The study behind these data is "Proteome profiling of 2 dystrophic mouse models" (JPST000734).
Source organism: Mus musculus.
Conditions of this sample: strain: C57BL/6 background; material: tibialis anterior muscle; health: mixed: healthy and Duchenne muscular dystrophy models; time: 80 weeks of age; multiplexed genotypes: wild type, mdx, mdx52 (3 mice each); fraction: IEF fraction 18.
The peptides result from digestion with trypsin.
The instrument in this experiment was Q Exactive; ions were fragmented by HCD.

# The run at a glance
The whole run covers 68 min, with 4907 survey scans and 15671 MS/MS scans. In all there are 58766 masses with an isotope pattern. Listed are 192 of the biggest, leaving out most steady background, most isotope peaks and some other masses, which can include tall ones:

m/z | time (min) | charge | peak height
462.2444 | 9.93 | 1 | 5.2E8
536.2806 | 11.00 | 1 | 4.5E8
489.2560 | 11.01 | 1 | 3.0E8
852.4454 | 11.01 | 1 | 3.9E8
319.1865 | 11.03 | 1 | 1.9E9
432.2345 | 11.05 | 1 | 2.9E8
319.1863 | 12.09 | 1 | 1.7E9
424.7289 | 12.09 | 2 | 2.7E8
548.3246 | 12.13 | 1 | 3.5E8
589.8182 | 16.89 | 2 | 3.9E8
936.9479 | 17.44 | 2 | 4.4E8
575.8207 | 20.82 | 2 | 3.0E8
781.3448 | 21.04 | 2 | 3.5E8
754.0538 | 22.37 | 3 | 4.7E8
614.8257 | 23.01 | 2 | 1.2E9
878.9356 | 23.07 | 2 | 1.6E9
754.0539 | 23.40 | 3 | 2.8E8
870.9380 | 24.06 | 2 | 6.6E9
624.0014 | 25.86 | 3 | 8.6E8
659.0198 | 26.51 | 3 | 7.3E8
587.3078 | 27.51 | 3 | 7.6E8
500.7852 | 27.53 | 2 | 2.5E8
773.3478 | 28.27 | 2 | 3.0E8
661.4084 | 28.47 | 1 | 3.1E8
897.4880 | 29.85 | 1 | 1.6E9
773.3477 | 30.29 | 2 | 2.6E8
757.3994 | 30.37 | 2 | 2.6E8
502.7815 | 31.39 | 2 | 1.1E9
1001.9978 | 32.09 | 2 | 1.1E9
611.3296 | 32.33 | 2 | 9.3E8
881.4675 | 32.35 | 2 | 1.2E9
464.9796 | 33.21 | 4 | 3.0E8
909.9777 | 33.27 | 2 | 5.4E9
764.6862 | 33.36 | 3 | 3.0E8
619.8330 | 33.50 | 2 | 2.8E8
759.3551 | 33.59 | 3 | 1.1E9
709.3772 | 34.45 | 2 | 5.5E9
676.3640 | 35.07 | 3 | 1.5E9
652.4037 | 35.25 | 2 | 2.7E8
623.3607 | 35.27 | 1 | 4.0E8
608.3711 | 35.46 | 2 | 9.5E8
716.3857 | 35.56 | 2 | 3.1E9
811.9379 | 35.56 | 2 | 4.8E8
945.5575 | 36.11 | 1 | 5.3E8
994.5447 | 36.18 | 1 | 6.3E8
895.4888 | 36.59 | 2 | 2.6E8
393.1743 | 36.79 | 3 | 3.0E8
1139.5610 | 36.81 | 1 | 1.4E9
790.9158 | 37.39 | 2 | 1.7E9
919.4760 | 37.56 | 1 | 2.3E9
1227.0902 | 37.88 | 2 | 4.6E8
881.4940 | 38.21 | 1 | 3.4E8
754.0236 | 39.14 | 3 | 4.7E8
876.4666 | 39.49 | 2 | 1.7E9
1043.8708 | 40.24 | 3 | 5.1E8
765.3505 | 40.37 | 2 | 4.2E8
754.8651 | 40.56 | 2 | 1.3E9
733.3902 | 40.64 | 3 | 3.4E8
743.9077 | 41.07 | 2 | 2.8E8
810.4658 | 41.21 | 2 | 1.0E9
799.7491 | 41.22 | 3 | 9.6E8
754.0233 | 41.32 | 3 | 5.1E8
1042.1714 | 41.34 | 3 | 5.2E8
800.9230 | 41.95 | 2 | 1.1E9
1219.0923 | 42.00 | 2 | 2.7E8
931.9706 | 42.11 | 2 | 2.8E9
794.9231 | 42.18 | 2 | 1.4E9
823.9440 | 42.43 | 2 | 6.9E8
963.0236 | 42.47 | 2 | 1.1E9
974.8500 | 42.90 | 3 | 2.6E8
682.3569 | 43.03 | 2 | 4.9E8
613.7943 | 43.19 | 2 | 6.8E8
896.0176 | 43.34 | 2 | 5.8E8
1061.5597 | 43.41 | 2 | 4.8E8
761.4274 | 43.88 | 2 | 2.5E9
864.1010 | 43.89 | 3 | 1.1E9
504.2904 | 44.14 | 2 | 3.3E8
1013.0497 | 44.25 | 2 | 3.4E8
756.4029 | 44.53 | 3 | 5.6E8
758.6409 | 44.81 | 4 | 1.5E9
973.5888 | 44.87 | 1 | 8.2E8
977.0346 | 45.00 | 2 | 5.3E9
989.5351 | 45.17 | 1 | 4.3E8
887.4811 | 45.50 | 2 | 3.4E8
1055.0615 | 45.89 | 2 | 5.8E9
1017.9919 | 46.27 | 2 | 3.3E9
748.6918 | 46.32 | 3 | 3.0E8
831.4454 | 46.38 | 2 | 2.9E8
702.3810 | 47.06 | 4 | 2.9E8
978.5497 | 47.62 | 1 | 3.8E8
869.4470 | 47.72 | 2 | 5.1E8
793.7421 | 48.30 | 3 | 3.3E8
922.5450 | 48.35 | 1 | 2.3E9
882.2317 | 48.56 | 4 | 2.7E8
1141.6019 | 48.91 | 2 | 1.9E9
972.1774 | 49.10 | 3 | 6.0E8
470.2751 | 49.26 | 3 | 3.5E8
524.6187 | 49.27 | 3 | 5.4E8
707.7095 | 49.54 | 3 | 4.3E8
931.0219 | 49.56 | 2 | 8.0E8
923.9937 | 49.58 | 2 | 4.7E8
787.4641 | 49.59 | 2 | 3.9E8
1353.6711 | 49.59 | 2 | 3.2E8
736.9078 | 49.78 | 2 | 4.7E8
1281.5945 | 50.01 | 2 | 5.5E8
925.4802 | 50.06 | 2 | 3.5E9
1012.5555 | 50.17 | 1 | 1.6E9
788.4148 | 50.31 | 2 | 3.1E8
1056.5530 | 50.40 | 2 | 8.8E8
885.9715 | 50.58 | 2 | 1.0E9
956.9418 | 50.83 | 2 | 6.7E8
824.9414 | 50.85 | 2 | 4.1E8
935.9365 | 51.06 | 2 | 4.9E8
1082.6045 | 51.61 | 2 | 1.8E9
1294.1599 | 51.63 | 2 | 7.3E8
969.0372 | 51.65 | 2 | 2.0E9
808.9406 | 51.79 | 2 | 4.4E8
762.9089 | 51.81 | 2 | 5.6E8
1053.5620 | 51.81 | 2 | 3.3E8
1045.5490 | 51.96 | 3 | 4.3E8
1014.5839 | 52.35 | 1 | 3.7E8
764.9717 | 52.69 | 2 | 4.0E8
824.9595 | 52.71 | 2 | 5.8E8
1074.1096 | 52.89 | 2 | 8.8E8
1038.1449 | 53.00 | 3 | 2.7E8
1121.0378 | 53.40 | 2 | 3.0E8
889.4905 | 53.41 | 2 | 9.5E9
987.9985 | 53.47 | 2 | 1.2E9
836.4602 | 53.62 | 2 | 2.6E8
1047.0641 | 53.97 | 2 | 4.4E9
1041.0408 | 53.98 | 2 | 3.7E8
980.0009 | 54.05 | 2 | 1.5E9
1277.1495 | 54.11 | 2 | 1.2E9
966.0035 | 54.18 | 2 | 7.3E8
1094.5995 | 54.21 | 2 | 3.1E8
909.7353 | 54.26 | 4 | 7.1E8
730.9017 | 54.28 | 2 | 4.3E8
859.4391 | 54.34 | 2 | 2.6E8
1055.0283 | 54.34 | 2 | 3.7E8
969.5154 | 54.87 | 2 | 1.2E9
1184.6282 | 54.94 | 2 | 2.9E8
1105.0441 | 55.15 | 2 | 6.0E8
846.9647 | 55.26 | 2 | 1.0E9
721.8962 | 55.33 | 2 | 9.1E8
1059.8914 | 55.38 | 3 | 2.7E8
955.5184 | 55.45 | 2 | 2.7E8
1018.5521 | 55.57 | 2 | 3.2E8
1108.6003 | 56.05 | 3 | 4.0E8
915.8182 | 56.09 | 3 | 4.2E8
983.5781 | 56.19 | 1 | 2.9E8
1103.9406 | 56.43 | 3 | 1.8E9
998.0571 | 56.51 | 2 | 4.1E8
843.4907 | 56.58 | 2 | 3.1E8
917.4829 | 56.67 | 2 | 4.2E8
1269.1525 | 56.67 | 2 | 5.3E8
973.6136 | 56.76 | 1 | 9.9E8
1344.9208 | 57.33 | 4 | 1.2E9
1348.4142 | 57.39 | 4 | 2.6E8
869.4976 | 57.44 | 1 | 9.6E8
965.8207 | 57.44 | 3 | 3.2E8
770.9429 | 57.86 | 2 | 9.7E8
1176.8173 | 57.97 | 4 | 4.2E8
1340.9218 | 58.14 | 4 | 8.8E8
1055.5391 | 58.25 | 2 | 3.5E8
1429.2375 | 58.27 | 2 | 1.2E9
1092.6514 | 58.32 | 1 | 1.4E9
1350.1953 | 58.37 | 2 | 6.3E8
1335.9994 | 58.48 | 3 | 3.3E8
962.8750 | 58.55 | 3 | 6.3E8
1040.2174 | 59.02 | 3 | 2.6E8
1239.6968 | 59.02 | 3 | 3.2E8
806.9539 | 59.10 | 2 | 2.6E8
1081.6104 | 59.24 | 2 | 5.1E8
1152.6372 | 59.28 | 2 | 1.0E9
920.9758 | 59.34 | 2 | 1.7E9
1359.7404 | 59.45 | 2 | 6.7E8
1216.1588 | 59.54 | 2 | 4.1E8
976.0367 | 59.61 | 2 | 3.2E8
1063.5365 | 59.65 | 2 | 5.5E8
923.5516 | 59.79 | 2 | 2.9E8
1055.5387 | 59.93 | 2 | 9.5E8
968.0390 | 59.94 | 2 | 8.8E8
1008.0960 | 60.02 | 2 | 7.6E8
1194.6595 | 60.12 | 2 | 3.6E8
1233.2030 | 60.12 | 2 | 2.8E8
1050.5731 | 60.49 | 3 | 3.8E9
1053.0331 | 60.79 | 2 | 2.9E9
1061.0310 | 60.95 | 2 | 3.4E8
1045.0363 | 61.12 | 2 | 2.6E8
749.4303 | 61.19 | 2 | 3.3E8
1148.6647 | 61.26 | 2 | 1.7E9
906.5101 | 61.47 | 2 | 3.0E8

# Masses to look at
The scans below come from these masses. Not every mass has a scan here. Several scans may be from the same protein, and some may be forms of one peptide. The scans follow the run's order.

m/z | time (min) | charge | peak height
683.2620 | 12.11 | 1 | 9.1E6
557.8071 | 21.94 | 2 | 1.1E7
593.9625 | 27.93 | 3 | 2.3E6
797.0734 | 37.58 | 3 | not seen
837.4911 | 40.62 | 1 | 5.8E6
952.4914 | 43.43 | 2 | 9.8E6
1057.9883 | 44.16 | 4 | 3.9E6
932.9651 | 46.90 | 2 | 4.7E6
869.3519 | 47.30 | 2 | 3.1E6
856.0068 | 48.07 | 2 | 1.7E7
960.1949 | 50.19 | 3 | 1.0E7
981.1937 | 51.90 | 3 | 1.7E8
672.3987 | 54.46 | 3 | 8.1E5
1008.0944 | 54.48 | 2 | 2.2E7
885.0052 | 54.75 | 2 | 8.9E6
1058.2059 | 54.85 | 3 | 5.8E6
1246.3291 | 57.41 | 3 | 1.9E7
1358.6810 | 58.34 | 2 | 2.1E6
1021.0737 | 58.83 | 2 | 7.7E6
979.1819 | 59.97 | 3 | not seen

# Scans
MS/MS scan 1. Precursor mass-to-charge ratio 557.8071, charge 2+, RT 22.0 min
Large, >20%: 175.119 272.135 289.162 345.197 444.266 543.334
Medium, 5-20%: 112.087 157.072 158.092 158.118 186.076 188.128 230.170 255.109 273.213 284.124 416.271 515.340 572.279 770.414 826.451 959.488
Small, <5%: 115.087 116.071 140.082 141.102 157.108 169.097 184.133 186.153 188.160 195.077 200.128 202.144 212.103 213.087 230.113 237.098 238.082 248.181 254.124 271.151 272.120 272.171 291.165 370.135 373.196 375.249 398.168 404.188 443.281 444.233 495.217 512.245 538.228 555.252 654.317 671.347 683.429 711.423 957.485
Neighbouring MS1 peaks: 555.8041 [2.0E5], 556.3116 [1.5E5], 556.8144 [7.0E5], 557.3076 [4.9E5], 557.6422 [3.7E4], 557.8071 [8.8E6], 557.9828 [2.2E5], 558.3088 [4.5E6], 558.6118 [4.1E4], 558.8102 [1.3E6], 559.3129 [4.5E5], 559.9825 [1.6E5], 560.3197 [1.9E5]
Potential peptides:
1. (tmt)-DVVPADNR - 0.99
From: Ryanodine receptor 1 (Ryr1, E9PZQ0)
Assignments: [(175.119, "y1"), (289.162, "y2"), (404.188, "y3"), (572.279, "y5"), (671.347, "y6"), (770.414, "y7"), (345.197, "b1"), (444.266, "b2"), (543.334, "b3"), (711.423, "b5"), (826.451, "b6"), (157.108, "y1-H2O"), (158.092, "y1-NH3"), (271.151, "y2-H2O"), (272.135, "y2-NH3"), (555.252, "y5-NH3"), (654.317, "y6-NH3"), (416.271, "a2"), (515.340, "a3"), (683.429, "a5"), (141.102, "int. PA-CO"), (169.097, "int. PA"), (284.124, "int. PAD"), (398.168, "int. PADN"), (112.087, "imm. R-NH3"), (230.170, "intact tag")]

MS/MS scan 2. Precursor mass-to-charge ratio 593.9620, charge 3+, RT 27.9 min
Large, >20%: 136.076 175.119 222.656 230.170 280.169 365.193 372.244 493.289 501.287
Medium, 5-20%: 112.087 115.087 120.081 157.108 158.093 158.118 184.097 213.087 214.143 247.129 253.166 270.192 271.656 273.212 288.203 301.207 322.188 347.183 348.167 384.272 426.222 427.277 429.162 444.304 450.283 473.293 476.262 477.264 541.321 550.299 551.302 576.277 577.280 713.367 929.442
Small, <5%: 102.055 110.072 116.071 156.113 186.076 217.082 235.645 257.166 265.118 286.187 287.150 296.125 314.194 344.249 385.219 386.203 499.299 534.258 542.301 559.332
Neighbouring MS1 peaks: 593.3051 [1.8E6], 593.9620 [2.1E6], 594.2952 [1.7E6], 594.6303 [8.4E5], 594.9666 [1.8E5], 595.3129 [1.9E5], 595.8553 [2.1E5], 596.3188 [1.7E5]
Potential peptides:
1. (tmt)-AAEPDTDYEN(deam)LRR - 0.99
From: Ryanodine receptor 1 (Ryr1, E9PZQ0)
Assignments: [(175.119, "y1"), (444.304, "y3"), (222.656, "y3 2+"), (559.332, "y4"), (280.169, "y4 2+"), (426.222, "y6 2+"), (534.258, "y8 2+"), (301.207, "b1"), (372.244, "b2"), (501.287, "b3"), (713.367, "b5"), (929.442, "b7"), (157.108, "y1-H2O"), (158.093, "y1-NH3"), (314.194, "y2-NH3"), (427.277, "y3-NH3"), (214.143, "y3-NH3 2+"), (541.321, "y4-H2O"), (542.301, "y4-NH3"), (271.656, "y4-NH3 2+"), (273.212, "a1"), (344.249, "a2"), (473.293, "a3"), (213.087, "int. PD"), (217.082, "int. DT"), (270.192, "int. LR"), (385.219, "int. N(deam)LR"), (429.162, "int. PDTD"), (102.055, "imm. E"), (112.087, "imm. R-NH3"), (136.076, "imm. Y"), (230.170, "intact tag")]

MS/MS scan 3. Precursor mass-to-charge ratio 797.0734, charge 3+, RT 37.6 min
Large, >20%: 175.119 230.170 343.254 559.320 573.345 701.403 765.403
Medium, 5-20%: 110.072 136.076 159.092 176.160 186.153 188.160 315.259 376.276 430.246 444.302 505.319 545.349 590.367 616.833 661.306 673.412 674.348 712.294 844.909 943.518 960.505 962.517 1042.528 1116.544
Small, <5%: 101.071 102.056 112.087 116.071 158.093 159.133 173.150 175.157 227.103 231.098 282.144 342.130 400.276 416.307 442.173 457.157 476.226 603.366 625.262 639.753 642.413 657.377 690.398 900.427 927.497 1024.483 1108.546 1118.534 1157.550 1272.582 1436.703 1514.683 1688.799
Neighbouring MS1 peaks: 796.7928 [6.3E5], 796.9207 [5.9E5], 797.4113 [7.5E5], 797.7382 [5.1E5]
Potential peptides:
1. (tmt)-ITEQPEDDDVK(tmt)GQWDR - 0.99
From: Ryanodine receptor 1 (Ryr1, E9PZQ0)
Assignments: [(175.119, "y1"), (476.226, "y3"), (661.306, "y5"), (559.320, "y7 2+"), (616.833, "y8 2+"), (674.348, "y9 2+"), (1688.799, "y12"), (844.909, "y12 2+"), (343.254, "b1"), (444.302, "b2"), (573.345, "b3"), (701.403, "b4"), (927.497, "b6"), (1042.528, "b7"), (1157.550, "b8"), (1272.582, "b9"), (158.093, "y1-NH3"), (900.427, "y13-NH3 2+"), (315.259, "a1"), (416.307, "a2"), (545.349, "a3"), (673.412, "a4"), (227.103, "int. PE"), (231.098, "int. TE"), (342.130, "int. PED"), (457.157, "int. PEDD"), (642.413, "int. VK(tmt)GQ"), (101.071, "imm. Q"), (102.056, "imm. E"), (112.087, "imm. R-NH3"), (159.092, "imm. W"), (230.170, "intact tag")]

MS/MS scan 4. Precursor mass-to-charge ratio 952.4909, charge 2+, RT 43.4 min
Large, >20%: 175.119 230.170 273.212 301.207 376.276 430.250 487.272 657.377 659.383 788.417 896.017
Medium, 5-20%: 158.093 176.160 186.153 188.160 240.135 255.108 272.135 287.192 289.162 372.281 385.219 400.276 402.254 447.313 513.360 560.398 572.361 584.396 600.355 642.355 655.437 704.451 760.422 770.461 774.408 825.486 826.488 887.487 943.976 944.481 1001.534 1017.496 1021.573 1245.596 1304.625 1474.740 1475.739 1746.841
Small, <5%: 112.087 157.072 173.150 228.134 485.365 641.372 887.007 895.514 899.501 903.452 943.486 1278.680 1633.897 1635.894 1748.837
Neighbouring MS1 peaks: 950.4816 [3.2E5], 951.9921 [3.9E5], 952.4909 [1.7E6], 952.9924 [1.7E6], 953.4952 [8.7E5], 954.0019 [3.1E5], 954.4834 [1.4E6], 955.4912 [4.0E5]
Potential peptides:
1. (tmt)-AEGLGMVNEDGTVINR - 0.99
From: Ryanodine receptor 1 (Ryr1, E9PZQ0)
Assignments: [(175.119, "y1"), (289.162, "y2"), (659.383, "y6"), (774.408, "y7"), (903.452, "y8"), (1017.496, "y9"), (1304.625, "y12"), (1474.740, "y14"), (301.207, "b1"), (430.250, "b2"), (487.272, "b3"), (600.355, "b4"), (657.377, "b5"), (788.417, "b6"), (887.487, "b7"), (1001.534, "b8"), (1245.596, "b10"), (158.093, "y1-NH3"), (272.135, "y2-NH3"), (385.219, "y3-NH3"), (641.372, "y6-H2O"), (642.355, "y6-NH3"), (273.212, "a1"), (402.254, "a2"), (572.361, "a4"), (760.422, "a6"), (943.486, "precursor-H2O 2+"), (943.976, "precursor-NH3 2+"), (228.134, "int. IN"), (112.087, "imm. R-NH3"), (230.170, "intact tag"), (944.481, "precursor-NH3 2+ 13C"), (1475.739, "y14 13C")]

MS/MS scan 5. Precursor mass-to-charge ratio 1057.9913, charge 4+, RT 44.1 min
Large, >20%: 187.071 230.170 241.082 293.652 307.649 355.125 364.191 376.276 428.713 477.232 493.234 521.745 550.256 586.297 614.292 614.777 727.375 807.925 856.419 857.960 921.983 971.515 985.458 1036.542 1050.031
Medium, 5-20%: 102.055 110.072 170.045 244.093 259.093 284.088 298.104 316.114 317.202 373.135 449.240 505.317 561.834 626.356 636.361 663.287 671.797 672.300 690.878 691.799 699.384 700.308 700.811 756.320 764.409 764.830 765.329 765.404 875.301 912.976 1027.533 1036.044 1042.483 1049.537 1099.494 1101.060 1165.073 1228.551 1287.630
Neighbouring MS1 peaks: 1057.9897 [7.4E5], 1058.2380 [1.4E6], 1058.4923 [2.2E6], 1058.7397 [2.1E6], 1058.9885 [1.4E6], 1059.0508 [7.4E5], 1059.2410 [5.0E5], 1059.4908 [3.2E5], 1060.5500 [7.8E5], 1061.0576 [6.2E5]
Potential peptides:
1. (tmt)-SC(cam)HLEEGGENGEEGGEEEEVEVSFEEK(tmt)EMEK(tmt) - 0.99
From: Ryanodine receptor 1 (Ryr1, E9PZQ0)
Assignments: [(376.276, "y1"), (505.317, "y2"), (636.361, "y3"), (765.404, "y4"), (561.834, "y5 2+"), (626.356, "y6 2+"), (690.878, "y7 2+"), (764.409, "y8 2+"), (807.925, "y9 2+"), (921.983, "y11 2+"), (971.515, "y12 2+"), (1036.044, "y13 2+"), (1165.073, "y15 2+"), (317.202, "b1"), (477.232, "b2"), (614.292, "b3"), (307.649, "b3 2+"), (727.375, "b4"), (364.191, "b4 2+"), (856.419, "b5"), (428.713, "b5 2+"), (985.458, "b6"), (493.234, "b6 2+"), (1042.483, "b7"), (521.745, "b7 2+"), (1099.494, "b8"), (550.256, "b8 2+"), (1228.551, "b9"), (614.777, "b9 2+"), (671.797, "b10 2+"), (700.308, "b11 2+"), (764.830, "b12 2+"), (912.976, "y11-H2O 2+"), (663.287, "b10-NH3 2+"), (691.799, "b11-NH3 2+"), (756.320, "b12-NH3 2+"), (449.240, "a2"), (586.297, "a3"), (699.384, "a4"), (187.071, "int. EG"), (241.082, "int. EE-H2O"), (244.093, "int. EN"), (259.093, "int. EE"), (298.104, "int. EEG-H2O"), (316.114, "int. EEG"), (373.135, "int. EEGG"), (102.055, "imm. E"), (110.072, "imm. H"), (230.170, "intact tag"), (672.300, "b10 2+ 13C"), (700.811, "b11 2+ 13C"), (765.329, "b12 2+ 13C")]

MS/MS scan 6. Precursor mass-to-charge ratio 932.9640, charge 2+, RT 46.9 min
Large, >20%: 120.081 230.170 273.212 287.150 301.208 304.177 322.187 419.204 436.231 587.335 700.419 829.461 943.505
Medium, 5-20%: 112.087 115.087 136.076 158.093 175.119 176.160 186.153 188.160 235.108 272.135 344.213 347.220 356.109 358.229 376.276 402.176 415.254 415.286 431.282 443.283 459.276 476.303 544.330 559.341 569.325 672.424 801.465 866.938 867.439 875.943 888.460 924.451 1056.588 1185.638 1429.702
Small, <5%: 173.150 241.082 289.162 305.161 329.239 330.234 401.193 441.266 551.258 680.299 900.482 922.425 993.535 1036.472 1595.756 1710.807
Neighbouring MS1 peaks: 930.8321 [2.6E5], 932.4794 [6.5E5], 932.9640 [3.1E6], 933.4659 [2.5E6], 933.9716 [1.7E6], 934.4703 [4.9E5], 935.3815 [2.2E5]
Potential peptides:
1. (tmt)-AGTQIENIEEDFRN - 0.99
From: Alpha-actinin-3 (Actn3, O88990) (or a close relative)
Assignments: [(289.162, "y2"), (436.231, "y3"), (551.258, "y4"), (680.299, "y5"), (922.425, "y7"), (1036.472, "y8"), (301.208, "b1"), (358.229, "b2"), (459.276, "b3"), (587.335, "b4"), (700.419, "b5"), (829.461, "b6"), (943.505, "b7"), (1056.588, "b8"), (1185.638, "b9"), (1429.702, "b11"), (866.938, "b13 2+"), (272.135, "y2-NH3"), (419.204, "y3-NH3"), (441.266, "b3-H2O"), (569.325, "b4-H2O"), (273.212, "a1"), (330.234, "a2"), (431.282, "a3"), (559.341, "a4"), (672.424, "a5"), (801.465, "a6"), (924.451, "precursor-NH3 2+"), (304.177, "int. FR"), (112.087, "imm. R-NH3"), (120.081, "imm. F"), (230.170, "intact tag"), (867.439, "b13 2+ 13C")]

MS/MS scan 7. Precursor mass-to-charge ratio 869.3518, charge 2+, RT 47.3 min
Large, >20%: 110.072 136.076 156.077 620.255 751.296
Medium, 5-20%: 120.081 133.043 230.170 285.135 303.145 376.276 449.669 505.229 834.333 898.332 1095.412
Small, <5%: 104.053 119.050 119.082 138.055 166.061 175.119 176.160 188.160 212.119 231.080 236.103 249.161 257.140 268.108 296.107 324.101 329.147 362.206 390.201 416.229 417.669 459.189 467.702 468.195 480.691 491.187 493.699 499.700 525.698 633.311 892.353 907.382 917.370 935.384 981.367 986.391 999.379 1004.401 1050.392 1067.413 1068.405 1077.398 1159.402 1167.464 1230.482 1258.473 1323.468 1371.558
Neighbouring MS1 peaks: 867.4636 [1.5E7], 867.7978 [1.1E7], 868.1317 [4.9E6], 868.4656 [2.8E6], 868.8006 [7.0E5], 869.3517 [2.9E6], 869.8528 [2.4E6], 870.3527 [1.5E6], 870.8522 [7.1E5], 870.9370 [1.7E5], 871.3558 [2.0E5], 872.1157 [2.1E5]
Potential peptides:
1. (tmt)-C(cam)DDMM(ox)TC(cam)YLFH - 0.98
From: Ryanodine receptor 1 (Ryr1, E9PZQ0) (or a close relative)
Assignments: [(156.077, "y1"), (303.145, "y2"), (416.229, "y3"), (390.201, "b1"), (505.229, "b2"), (620.255, "b3"), (751.296, "b4"), (898.332, "b5"), (999.379, "b6"), (1159.402, "b7"), (285.135, "y2-H2O"), (834.333, "b5-CH4SO"), (935.384, "b6-CH4SO"), (981.367, "b6-H2O"), (1095.412, "b7-CH4SO"), (1258.473, "b8-CH4SO"), (1371.558, "b9-CH4SO"), (362.206, "a1"), (296.107, "int. C(cam)Y-CO"), (324.101, "int. C(cam)Y"), (104.053, "imm. M"), (110.072, "imm. H"), (120.081, "imm. F"), (133.043, "imm. C(cam)"), (136.076, "imm. Y"), (230.170, "intact tag")]

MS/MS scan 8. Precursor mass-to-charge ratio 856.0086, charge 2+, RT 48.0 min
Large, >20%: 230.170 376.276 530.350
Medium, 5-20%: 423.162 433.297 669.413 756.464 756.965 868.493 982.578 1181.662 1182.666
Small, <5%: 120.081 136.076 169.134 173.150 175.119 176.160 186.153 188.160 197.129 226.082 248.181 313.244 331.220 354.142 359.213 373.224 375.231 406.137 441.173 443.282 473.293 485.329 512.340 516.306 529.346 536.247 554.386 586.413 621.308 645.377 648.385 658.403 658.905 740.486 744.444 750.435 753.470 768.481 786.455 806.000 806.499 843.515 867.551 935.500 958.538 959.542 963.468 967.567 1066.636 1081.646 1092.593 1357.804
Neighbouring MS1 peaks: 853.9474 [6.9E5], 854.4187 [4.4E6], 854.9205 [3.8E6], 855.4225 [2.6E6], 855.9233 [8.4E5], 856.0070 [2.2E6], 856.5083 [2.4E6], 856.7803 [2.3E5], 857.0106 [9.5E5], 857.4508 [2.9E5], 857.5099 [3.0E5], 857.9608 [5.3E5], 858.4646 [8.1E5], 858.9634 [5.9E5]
Potential peptides:
1. (tmt)-VPVK(succ)DVVDPGK(tmt) - 0.90
From: Filamin-C (Flnc, Q8VHX6)
Assignments: [(376.276, "y1"), (433.297, "y2"), (530.350, "y3"), (645.377, "y4"), (744.444, "y5"), (843.515, "y6"), (958.538, "y7"), (753.470, "b4"), (868.493, "b5"), (967.567, "b6"), (1066.636, "b7"), (1181.662, "b8"), (512.340, "y3-H2O"), (169.134, "int. PV-CO"), (197.129, "int. PV"), (230.170, "intact tag"), (959.542, "y7 13C"), (1182.666, "b8 13C")]

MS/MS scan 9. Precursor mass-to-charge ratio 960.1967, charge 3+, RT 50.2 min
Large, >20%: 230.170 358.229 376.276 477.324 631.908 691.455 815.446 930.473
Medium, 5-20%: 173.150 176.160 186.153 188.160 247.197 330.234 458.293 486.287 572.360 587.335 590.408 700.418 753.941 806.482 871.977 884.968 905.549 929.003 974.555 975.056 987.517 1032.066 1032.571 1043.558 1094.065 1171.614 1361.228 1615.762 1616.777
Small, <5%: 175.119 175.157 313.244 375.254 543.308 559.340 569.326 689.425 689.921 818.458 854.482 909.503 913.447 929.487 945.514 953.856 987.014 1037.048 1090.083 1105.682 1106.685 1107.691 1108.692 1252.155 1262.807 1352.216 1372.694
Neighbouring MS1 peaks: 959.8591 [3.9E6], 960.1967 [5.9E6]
Potential peptides:
1. (tmt)-K(succ)LEDDILVMDDQNSK(tmt)LSK(tmt) - 0.40
From: Myosin-11 (Myh11, O08638), if the peptide is right
Assignments: [(376.276, "y1"), (1262.807, "y7"), (631.908, "y7 2+"), (689.425, "y8 2+"), (975.056, "y13 2+"), (1032.571, "y14 2+"), (1090.083, "y15 2+"), (458.293, "b1"), (700.418, "b3"), (815.446, "b4"), (930.473, "b5"), (1043.558, "b6"), (1616.777, "b11"), (1252.155, "b17 2+"), (909.503, "y12-H2O 2+"), (913.447, "b5-NH3"), (559.340, "int. NSK(tmt)"), (230.170, "intact tag"), (689.921, "y8 2+ 13C")]

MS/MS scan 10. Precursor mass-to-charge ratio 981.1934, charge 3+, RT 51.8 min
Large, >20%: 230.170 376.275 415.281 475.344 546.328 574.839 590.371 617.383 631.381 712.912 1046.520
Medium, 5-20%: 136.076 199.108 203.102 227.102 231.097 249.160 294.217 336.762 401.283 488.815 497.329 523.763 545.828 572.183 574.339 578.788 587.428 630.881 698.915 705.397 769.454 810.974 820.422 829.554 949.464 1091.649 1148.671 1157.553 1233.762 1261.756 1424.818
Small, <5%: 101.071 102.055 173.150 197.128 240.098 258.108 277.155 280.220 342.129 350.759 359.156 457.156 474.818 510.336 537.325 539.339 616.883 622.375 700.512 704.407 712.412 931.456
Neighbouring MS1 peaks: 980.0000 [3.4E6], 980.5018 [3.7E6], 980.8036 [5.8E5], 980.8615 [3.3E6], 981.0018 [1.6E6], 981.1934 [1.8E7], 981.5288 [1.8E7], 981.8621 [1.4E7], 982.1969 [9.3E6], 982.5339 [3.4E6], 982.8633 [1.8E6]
Potential peptides:
1. (tmt)-K(tmt)LEFDGLYITEQPEDDDVK(tmt) - 0.99
From: Ryanodine receptor 1 (Ryr1, E9PZQ0)
Assignments: [(376.275, "y1"), (475.344, "y2"), (590.371, "y3"), (705.397, "y4"), (820.422, "y5"), (949.464, "y6"), (1046.520, "y7"), (523.763, "y7 2+"), (587.428, "b1"), (294.217, "b1 2+"), (700.512, "b2"), (350.759, "b2 2+"), (829.554, "b3"), (415.281, "b3 2+"), (488.815, "b4 2+"), (1091.649, "b5"), (546.328, "b5 2+"), (1148.671, "b6"), (574.839, "b6 2+"), (1261.756, "b7"), (631.381, "b7 2+"), (1424.818, "b8"), (712.912, "b8 2+"), (769.454, "b9 2+"), (931.456, "y6-H2O"), (1157.553, "y8-NH3"), (578.788, "y8-H2O 2+"), (537.325, "b5-H2O 2+"), (622.375, "b7-H2O 2+"), (810.974, "b10-H2O 2+"), (1233.762, "a7"), (199.108, "int. PE-CO"), (203.102, "int. TE-CO"), (227.102, "int. PE"), (231.097, "int. TE"), (240.098, "int. EQ-H2O"), (249.160, "int. LY-CO"), (258.108, "int. EQ"), (277.155, "int. LY"), (342.129, "int. PED"), (359.156, "int. TEQ"), (457.156, "int. PEDD"), (572.183, "int. PEDDD"), (101.071, "imm. Q"), (102.055, "imm. E"), (136.076, "imm. Y"), (230.170, "intact tag")]

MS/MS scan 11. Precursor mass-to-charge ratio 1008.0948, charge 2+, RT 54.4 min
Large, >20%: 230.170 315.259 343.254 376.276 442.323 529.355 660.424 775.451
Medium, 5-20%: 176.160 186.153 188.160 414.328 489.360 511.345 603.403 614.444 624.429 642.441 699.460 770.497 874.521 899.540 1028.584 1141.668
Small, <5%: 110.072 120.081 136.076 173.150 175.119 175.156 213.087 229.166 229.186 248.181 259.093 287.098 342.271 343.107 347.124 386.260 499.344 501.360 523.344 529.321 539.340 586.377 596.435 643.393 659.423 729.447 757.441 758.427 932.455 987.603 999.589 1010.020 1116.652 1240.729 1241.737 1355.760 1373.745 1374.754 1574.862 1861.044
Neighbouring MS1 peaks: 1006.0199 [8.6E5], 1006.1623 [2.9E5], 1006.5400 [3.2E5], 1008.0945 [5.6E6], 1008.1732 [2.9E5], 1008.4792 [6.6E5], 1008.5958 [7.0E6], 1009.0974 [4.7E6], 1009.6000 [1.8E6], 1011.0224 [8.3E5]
Potential peptides:
1. (tmt)-LVSIGAEEIVDGNLK(tmt) - 0.99
From: Alpha-actinin-3 (Actn3, O88990)
Assignments: [(376.276, "y1"), (489.360, "y2"), (603.403, "y3"), (660.424, "y4"), (775.451, "y5"), (874.521, "y6"), (987.603, "y7"), (1116.652, "y8"), (1373.745, "y11"), (343.254, "b1"), (442.323, "b2"), (529.355, "b3"), (642.441, "b4"), (699.460, "b5"), (770.497, "b6"), (899.540, "b7"), (1028.584, "b8"), (1141.668, "b9"), (1240.729, "b10"), (1355.760, "b11"), (586.377, "y3-NH3"), (643.393, "y4-NH3"), (757.441, "y5-H2O"), (758.427, "y5-NH3"), (511.345, "b3-H2O"), (624.429, "b4-H2O"), (315.259, "a1"), (414.328, "a2"), (501.360, "a3"), (614.444, "a4"), (999.589, "precursor-NH3 2+"), (259.093, "int. EE"), (287.098, "int. DGN"), (230.170, "intact tag"), (1241.737, "b10 13C"), (1374.754, "y11 13C")]

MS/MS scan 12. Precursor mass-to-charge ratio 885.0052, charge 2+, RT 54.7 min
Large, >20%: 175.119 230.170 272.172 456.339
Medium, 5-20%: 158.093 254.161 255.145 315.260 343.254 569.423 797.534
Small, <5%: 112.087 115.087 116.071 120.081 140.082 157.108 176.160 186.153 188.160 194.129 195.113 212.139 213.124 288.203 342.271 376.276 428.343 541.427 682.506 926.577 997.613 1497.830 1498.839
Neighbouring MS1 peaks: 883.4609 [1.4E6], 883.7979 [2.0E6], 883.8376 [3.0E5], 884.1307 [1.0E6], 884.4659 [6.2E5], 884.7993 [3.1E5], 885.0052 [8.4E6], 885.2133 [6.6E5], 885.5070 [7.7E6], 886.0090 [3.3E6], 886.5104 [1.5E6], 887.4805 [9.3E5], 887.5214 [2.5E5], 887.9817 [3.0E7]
Potential peptides:
1. (tmt)-ILIIDEATANVDPR - 0.99
From: ATP-binding cassette sub-family C member 4 (Abcc4, E9Q236)
Assignments: [(175.119, "y1"), (272.172, "y2"), (343.254, "b1"), (456.339, "b2"), (569.423, "b3"), (682.506, "b4"), (797.534, "b5"), (926.577, "b6"), (997.613, "b7"), (1497.830, "b12"), (157.108, "y1-H2O"), (158.093, "y1-NH3"), (254.161, "y2-H2O"), (255.145, "y2-NH3"), (315.260, "a1"), (428.343, "a2"), (541.427, "a3"), (112.087, "imm. R-NH3"), (230.170, "intact tag"), (1498.839, "b12 13C")]

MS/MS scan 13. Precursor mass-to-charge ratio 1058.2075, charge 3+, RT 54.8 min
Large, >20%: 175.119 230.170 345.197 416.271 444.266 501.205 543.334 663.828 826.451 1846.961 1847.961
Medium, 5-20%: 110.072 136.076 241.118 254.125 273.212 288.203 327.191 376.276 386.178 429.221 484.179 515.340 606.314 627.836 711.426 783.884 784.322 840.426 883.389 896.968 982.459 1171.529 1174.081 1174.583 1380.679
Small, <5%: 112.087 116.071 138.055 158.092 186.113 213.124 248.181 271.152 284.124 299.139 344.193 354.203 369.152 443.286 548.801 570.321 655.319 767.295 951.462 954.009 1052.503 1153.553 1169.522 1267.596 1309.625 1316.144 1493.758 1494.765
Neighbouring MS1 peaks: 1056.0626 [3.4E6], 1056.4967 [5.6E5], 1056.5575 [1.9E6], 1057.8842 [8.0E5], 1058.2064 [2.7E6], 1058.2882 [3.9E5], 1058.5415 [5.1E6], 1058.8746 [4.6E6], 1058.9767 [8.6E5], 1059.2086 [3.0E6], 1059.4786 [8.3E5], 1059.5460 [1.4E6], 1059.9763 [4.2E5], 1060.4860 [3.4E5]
Compared with scan 1, the neutral mass is about 2058.00 Da heavier. Recurring here: scan 1's b1, b2, b3, b5, b6 and y1.
Potential peptides:
1. (tmt)-DVVPADNRDDPE(me)IILNTTTYYYSVR - 0.90
From: Ryanodine receptor 1 (Ryr1, E9PZQ0)
Assignments: [(175.119, "y1"), (951.462, "y7"), (1052.503, "y8"), (1153.553, "y9"), (1267.596, "y10"), (1380.679, "y11"), (1493.758, "y12"), (1846.961, "y15"), (1174.081, "y19 2+"), (345.197, "b1"), (444.266, "b2"), (543.334, "b3"), (711.426, "b5"), (826.451, "b6"), (548.801, "b8 2+"), (606.314, "b9 2+"), (663.828, "b10 2+"), (783.884, "b12 2+"), (840.426, "b13 2+"), (896.968, "b14 2+"), (158.092, "y1-NH3"), (344.193, "y3-NH3"), (1309.625, "b10-NH3"), (655.319, "b10-NH3 2+"), (416.271, "a2"), (515.340, "a3"), (213.124, "int. PE(me)-CO"), (241.118, "int. PE(me)"), (271.152, "int. NR"), (284.124, "int. PAD"), (354.203, "int. PE(me)I"), (386.178, "int. DNR"), (501.205, "int. DNRD"), (112.087, "imm. R-NH3"), (136.076, "imm. Y"), (230.170, "intact tag"), (1174.583, "y19 2+ 13C"), (1494.765, "y12 13C"), (1847.961, "y15 13C")]

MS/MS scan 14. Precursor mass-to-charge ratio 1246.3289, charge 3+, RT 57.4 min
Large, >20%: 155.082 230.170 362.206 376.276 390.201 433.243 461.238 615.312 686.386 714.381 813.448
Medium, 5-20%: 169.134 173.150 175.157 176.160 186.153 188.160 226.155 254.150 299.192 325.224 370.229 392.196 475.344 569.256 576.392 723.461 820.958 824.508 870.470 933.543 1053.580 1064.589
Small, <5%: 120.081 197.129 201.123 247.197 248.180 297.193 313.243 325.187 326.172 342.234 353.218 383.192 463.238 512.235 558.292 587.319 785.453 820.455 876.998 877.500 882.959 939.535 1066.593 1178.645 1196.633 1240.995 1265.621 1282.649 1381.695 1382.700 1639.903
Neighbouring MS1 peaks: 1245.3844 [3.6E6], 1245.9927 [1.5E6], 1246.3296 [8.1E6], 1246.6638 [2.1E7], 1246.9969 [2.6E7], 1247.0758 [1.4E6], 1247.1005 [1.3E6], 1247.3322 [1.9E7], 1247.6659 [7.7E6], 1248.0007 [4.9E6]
Potential peptides:
1. (tmt)-C(cam)APGVVGPVEADIDFDIIK(tmt)NDNDTFTVK(tmt) - 0.99
From: Filamin-C (Flnc, Q8VHX6)
Assignments: [(376.276, "y1"), (475.344, "y2"), (576.392, "y3"), (723.461, "y4"), (824.508, "y5"), (939.535, "y6"), (1053.580, "y7"), (1282.649, "y9"), (1639.903, "y10"), (820.455, "y10 2+"), (876.998, "y11 2+"), (933.543, "y12 2+"), (1064.589, "y14 2+"), (1178.645, "y16 2+"), (390.201, "b1"), (461.238, "b2"), (558.292, "b3"), (615.312, "b4"), (714.381, "b5"), (813.448, "b6"), (870.470, "b7"), (1066.593, "b9"), (1381.695, "b12"), (1265.621, "y9-NH3"), (362.206, "a1"), (433.243, "a2"), (587.319, "a4"), (686.386, "a5"), (785.453, "a6"), (155.082, "int. PG"), (169.134, "int. PV-CO"), (197.129, "int. PV"), (201.123, "int. TV"), (254.150, "int. PGV"), (325.187, "int. APGV"), (326.172, "int. PVE"), (353.218, "int. PGVV"), (383.192, "int. GPVE"), (512.235, "int. PVEAD"), (120.081, "imm. F"), (230.170, "intact tag"), (820.958, "y10 2+ 13C"), (877.500, "y11 2+ 13C"), (1382.700, "b12 13C")]

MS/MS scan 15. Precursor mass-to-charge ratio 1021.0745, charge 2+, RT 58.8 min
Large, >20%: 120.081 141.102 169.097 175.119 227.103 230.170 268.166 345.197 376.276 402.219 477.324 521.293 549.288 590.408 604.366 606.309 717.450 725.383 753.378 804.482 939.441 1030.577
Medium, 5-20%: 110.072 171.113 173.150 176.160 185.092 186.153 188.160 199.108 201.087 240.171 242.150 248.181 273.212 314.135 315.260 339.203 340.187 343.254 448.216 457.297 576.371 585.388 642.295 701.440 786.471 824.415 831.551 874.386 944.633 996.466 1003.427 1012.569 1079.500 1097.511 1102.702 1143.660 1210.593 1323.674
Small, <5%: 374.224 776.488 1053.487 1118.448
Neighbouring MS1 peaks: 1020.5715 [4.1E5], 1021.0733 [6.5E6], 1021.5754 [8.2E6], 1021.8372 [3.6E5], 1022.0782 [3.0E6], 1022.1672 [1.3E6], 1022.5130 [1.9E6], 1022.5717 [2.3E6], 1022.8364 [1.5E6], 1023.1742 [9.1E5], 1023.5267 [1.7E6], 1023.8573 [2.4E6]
Potential peptides:
1. (tmt)-DGFGFADGTLLQLTK(tmt) - 0.99
From: Ectonucleoside triphosphate diphosphohydrolase 5 (Entpd5, Q9WUZ9)
Assignments: [(376.276, "y1"), (477.324, "y2"), (590.408, "y3"), (831.551, "y5"), (944.633, "y6"), (1102.702, "y8"), (345.197, "b1"), (402.219, "b2"), (549.288, "b3"), (606.309, "b4"), (753.378, "b5"), (824.415, "b6"), (939.441, "b7"), (996.466, "b8"), (1097.511, "b9"), (1210.593, "b10"), (1323.674, "b11"), (701.440, "y4-NH3"), (1079.500, "b9-H2O"), (374.224, "a2"), (521.293, "a3"), (725.383, "a5"), (242.150, "int. LQ"), (120.081, "imm. F"), (230.170, "intact tag")]

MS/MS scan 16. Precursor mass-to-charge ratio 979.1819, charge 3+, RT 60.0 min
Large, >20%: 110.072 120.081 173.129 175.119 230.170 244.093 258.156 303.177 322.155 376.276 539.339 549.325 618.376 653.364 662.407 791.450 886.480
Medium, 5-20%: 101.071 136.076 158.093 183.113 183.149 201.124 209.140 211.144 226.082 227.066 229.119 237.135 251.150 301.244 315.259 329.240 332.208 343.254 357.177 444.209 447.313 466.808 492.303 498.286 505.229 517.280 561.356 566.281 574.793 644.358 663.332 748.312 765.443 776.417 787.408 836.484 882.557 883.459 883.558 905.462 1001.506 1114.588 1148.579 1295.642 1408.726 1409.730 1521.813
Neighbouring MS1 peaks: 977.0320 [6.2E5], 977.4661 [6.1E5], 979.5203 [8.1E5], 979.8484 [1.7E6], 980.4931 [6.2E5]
Potential peptides:
1. (tmt)-VYGIENQDFLLHVLDVGFLPDM(ox)R - 0.99
From: Ryanodine receptor 1 (Ryr1, E9PZQ0)
Assignments: [(175.119, "y1"), (322.155, "y2"), (329.240, "b1"), (492.303, "b2"), (549.325, "b3"), (662.407, "b4"), (791.450, "b5"), (1148.579, "b8"), (1295.642, "b9"), (1408.726, "b10"), (1521.813, "b11"), (158.093, "y1-NH3"), (258.156, "y2-CH4SO"), (787.408, "y7-CH4SO"), (886.480, "y8-CH4SO"), (1001.506, "y9-CH4SO"), (1114.588, "y10-CH4SO"), (301.244, "a1"), (357.177, "int. IEN"), (101.071, "imm. Q"), (110.072, "imm. H"), (120.081, "imm. F"), (136.076, "imm. Y"), (230.170, "intact tag"), (1409.730, "b10 13C")]

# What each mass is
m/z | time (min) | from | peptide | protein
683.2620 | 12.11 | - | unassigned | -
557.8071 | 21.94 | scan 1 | (tmt)-DVVPADNR | Ryr1
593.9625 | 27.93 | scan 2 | (tmt)-AAEPDTDYEN(deam)LRR | Ryr1
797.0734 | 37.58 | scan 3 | (tmt)-ITEQPEDDDVK(tmt)GQWDR | Ryr1
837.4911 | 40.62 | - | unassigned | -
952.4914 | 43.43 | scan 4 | (tmt)-AEGLGMVNEDGTVINR | Ryr1
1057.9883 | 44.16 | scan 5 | (tmt)-SC(cam)HLEEGGENGEEGGEEEEVEVSFEEK(tmt)EMEK(tmt) | Ryr1
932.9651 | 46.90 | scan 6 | (tmt)-AGTQIENIEEDFRN | Actn3 (or a close relative)
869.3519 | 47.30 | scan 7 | (tmt)-C(cam)DDMM(ox)TC(cam)YLFH | Ryr1 (or a close relative)
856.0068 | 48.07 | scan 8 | (tmt)-VPVK(succ)DVVDPGK(tmt) | Flnc
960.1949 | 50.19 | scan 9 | (tmt)-K(succ)LEDDILVMDDQNSK(tmt)LSK(tmt) (only a guess) | Myh11, if the peptide is right
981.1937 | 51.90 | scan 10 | (tmt)-K(tmt)LEFDGLYITEQPEDDDVK(tmt) | Ryr1
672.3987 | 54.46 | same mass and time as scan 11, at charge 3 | (tmt)-LVSIGAEEIVDGNLK(tmt) | Actn3
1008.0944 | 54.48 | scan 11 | (tmt)-LVSIGAEEIVDGNLK(tmt) | Actn3
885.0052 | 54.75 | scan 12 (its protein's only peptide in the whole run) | (tmt)-ILIIDEATANVDPR | Abcc4 (rests on one peptide)
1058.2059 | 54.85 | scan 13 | (tmt)-DVVPADNRDDPE(me)IILNTTTYYYSVR | Ryr1
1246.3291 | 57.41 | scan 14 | (tmt)-C(cam)APGVVGPVEADIDFDIIK(tmt)NDNDTFTVK(tmt) | Flnc
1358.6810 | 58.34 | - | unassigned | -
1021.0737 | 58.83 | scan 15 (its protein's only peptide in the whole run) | (tmt)-DGFGFADGTLLQLTK(tmt) | Entpd5 (rests on one peptide)
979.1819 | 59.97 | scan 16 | (tmt)-VYGIENQDFLLHVLDVGFLPDM(ox)R | Ryr1

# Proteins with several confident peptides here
- Scans 1, 2, 3, 4, 5, 7, 10, 13 and 16: 9 peptides of Ryanodine receptor 1 (Ryr1, E9PZQ0). These scans cover residues 1326-1338, 1415-1439, 2510-2532, 3733-3763, 3856-3871, 4678-4701 and 4874-4884 of its 5035 residues. 1 of the peptides could also come from a close relative.
- Scans 6 and 11: 2 peptides of Alpha-actinin-3 (Actn3, O88990). These scans cover residues 61-74 and 120-134 of its 900 residues. 1 of the peptides could also come from a close relative.
- Scans 8 and 14: 2 peptides of Filamin-C (Flnc, Q8VHX6). These scans cover residues 806-833 and 1436-1446 of its 2726 residues.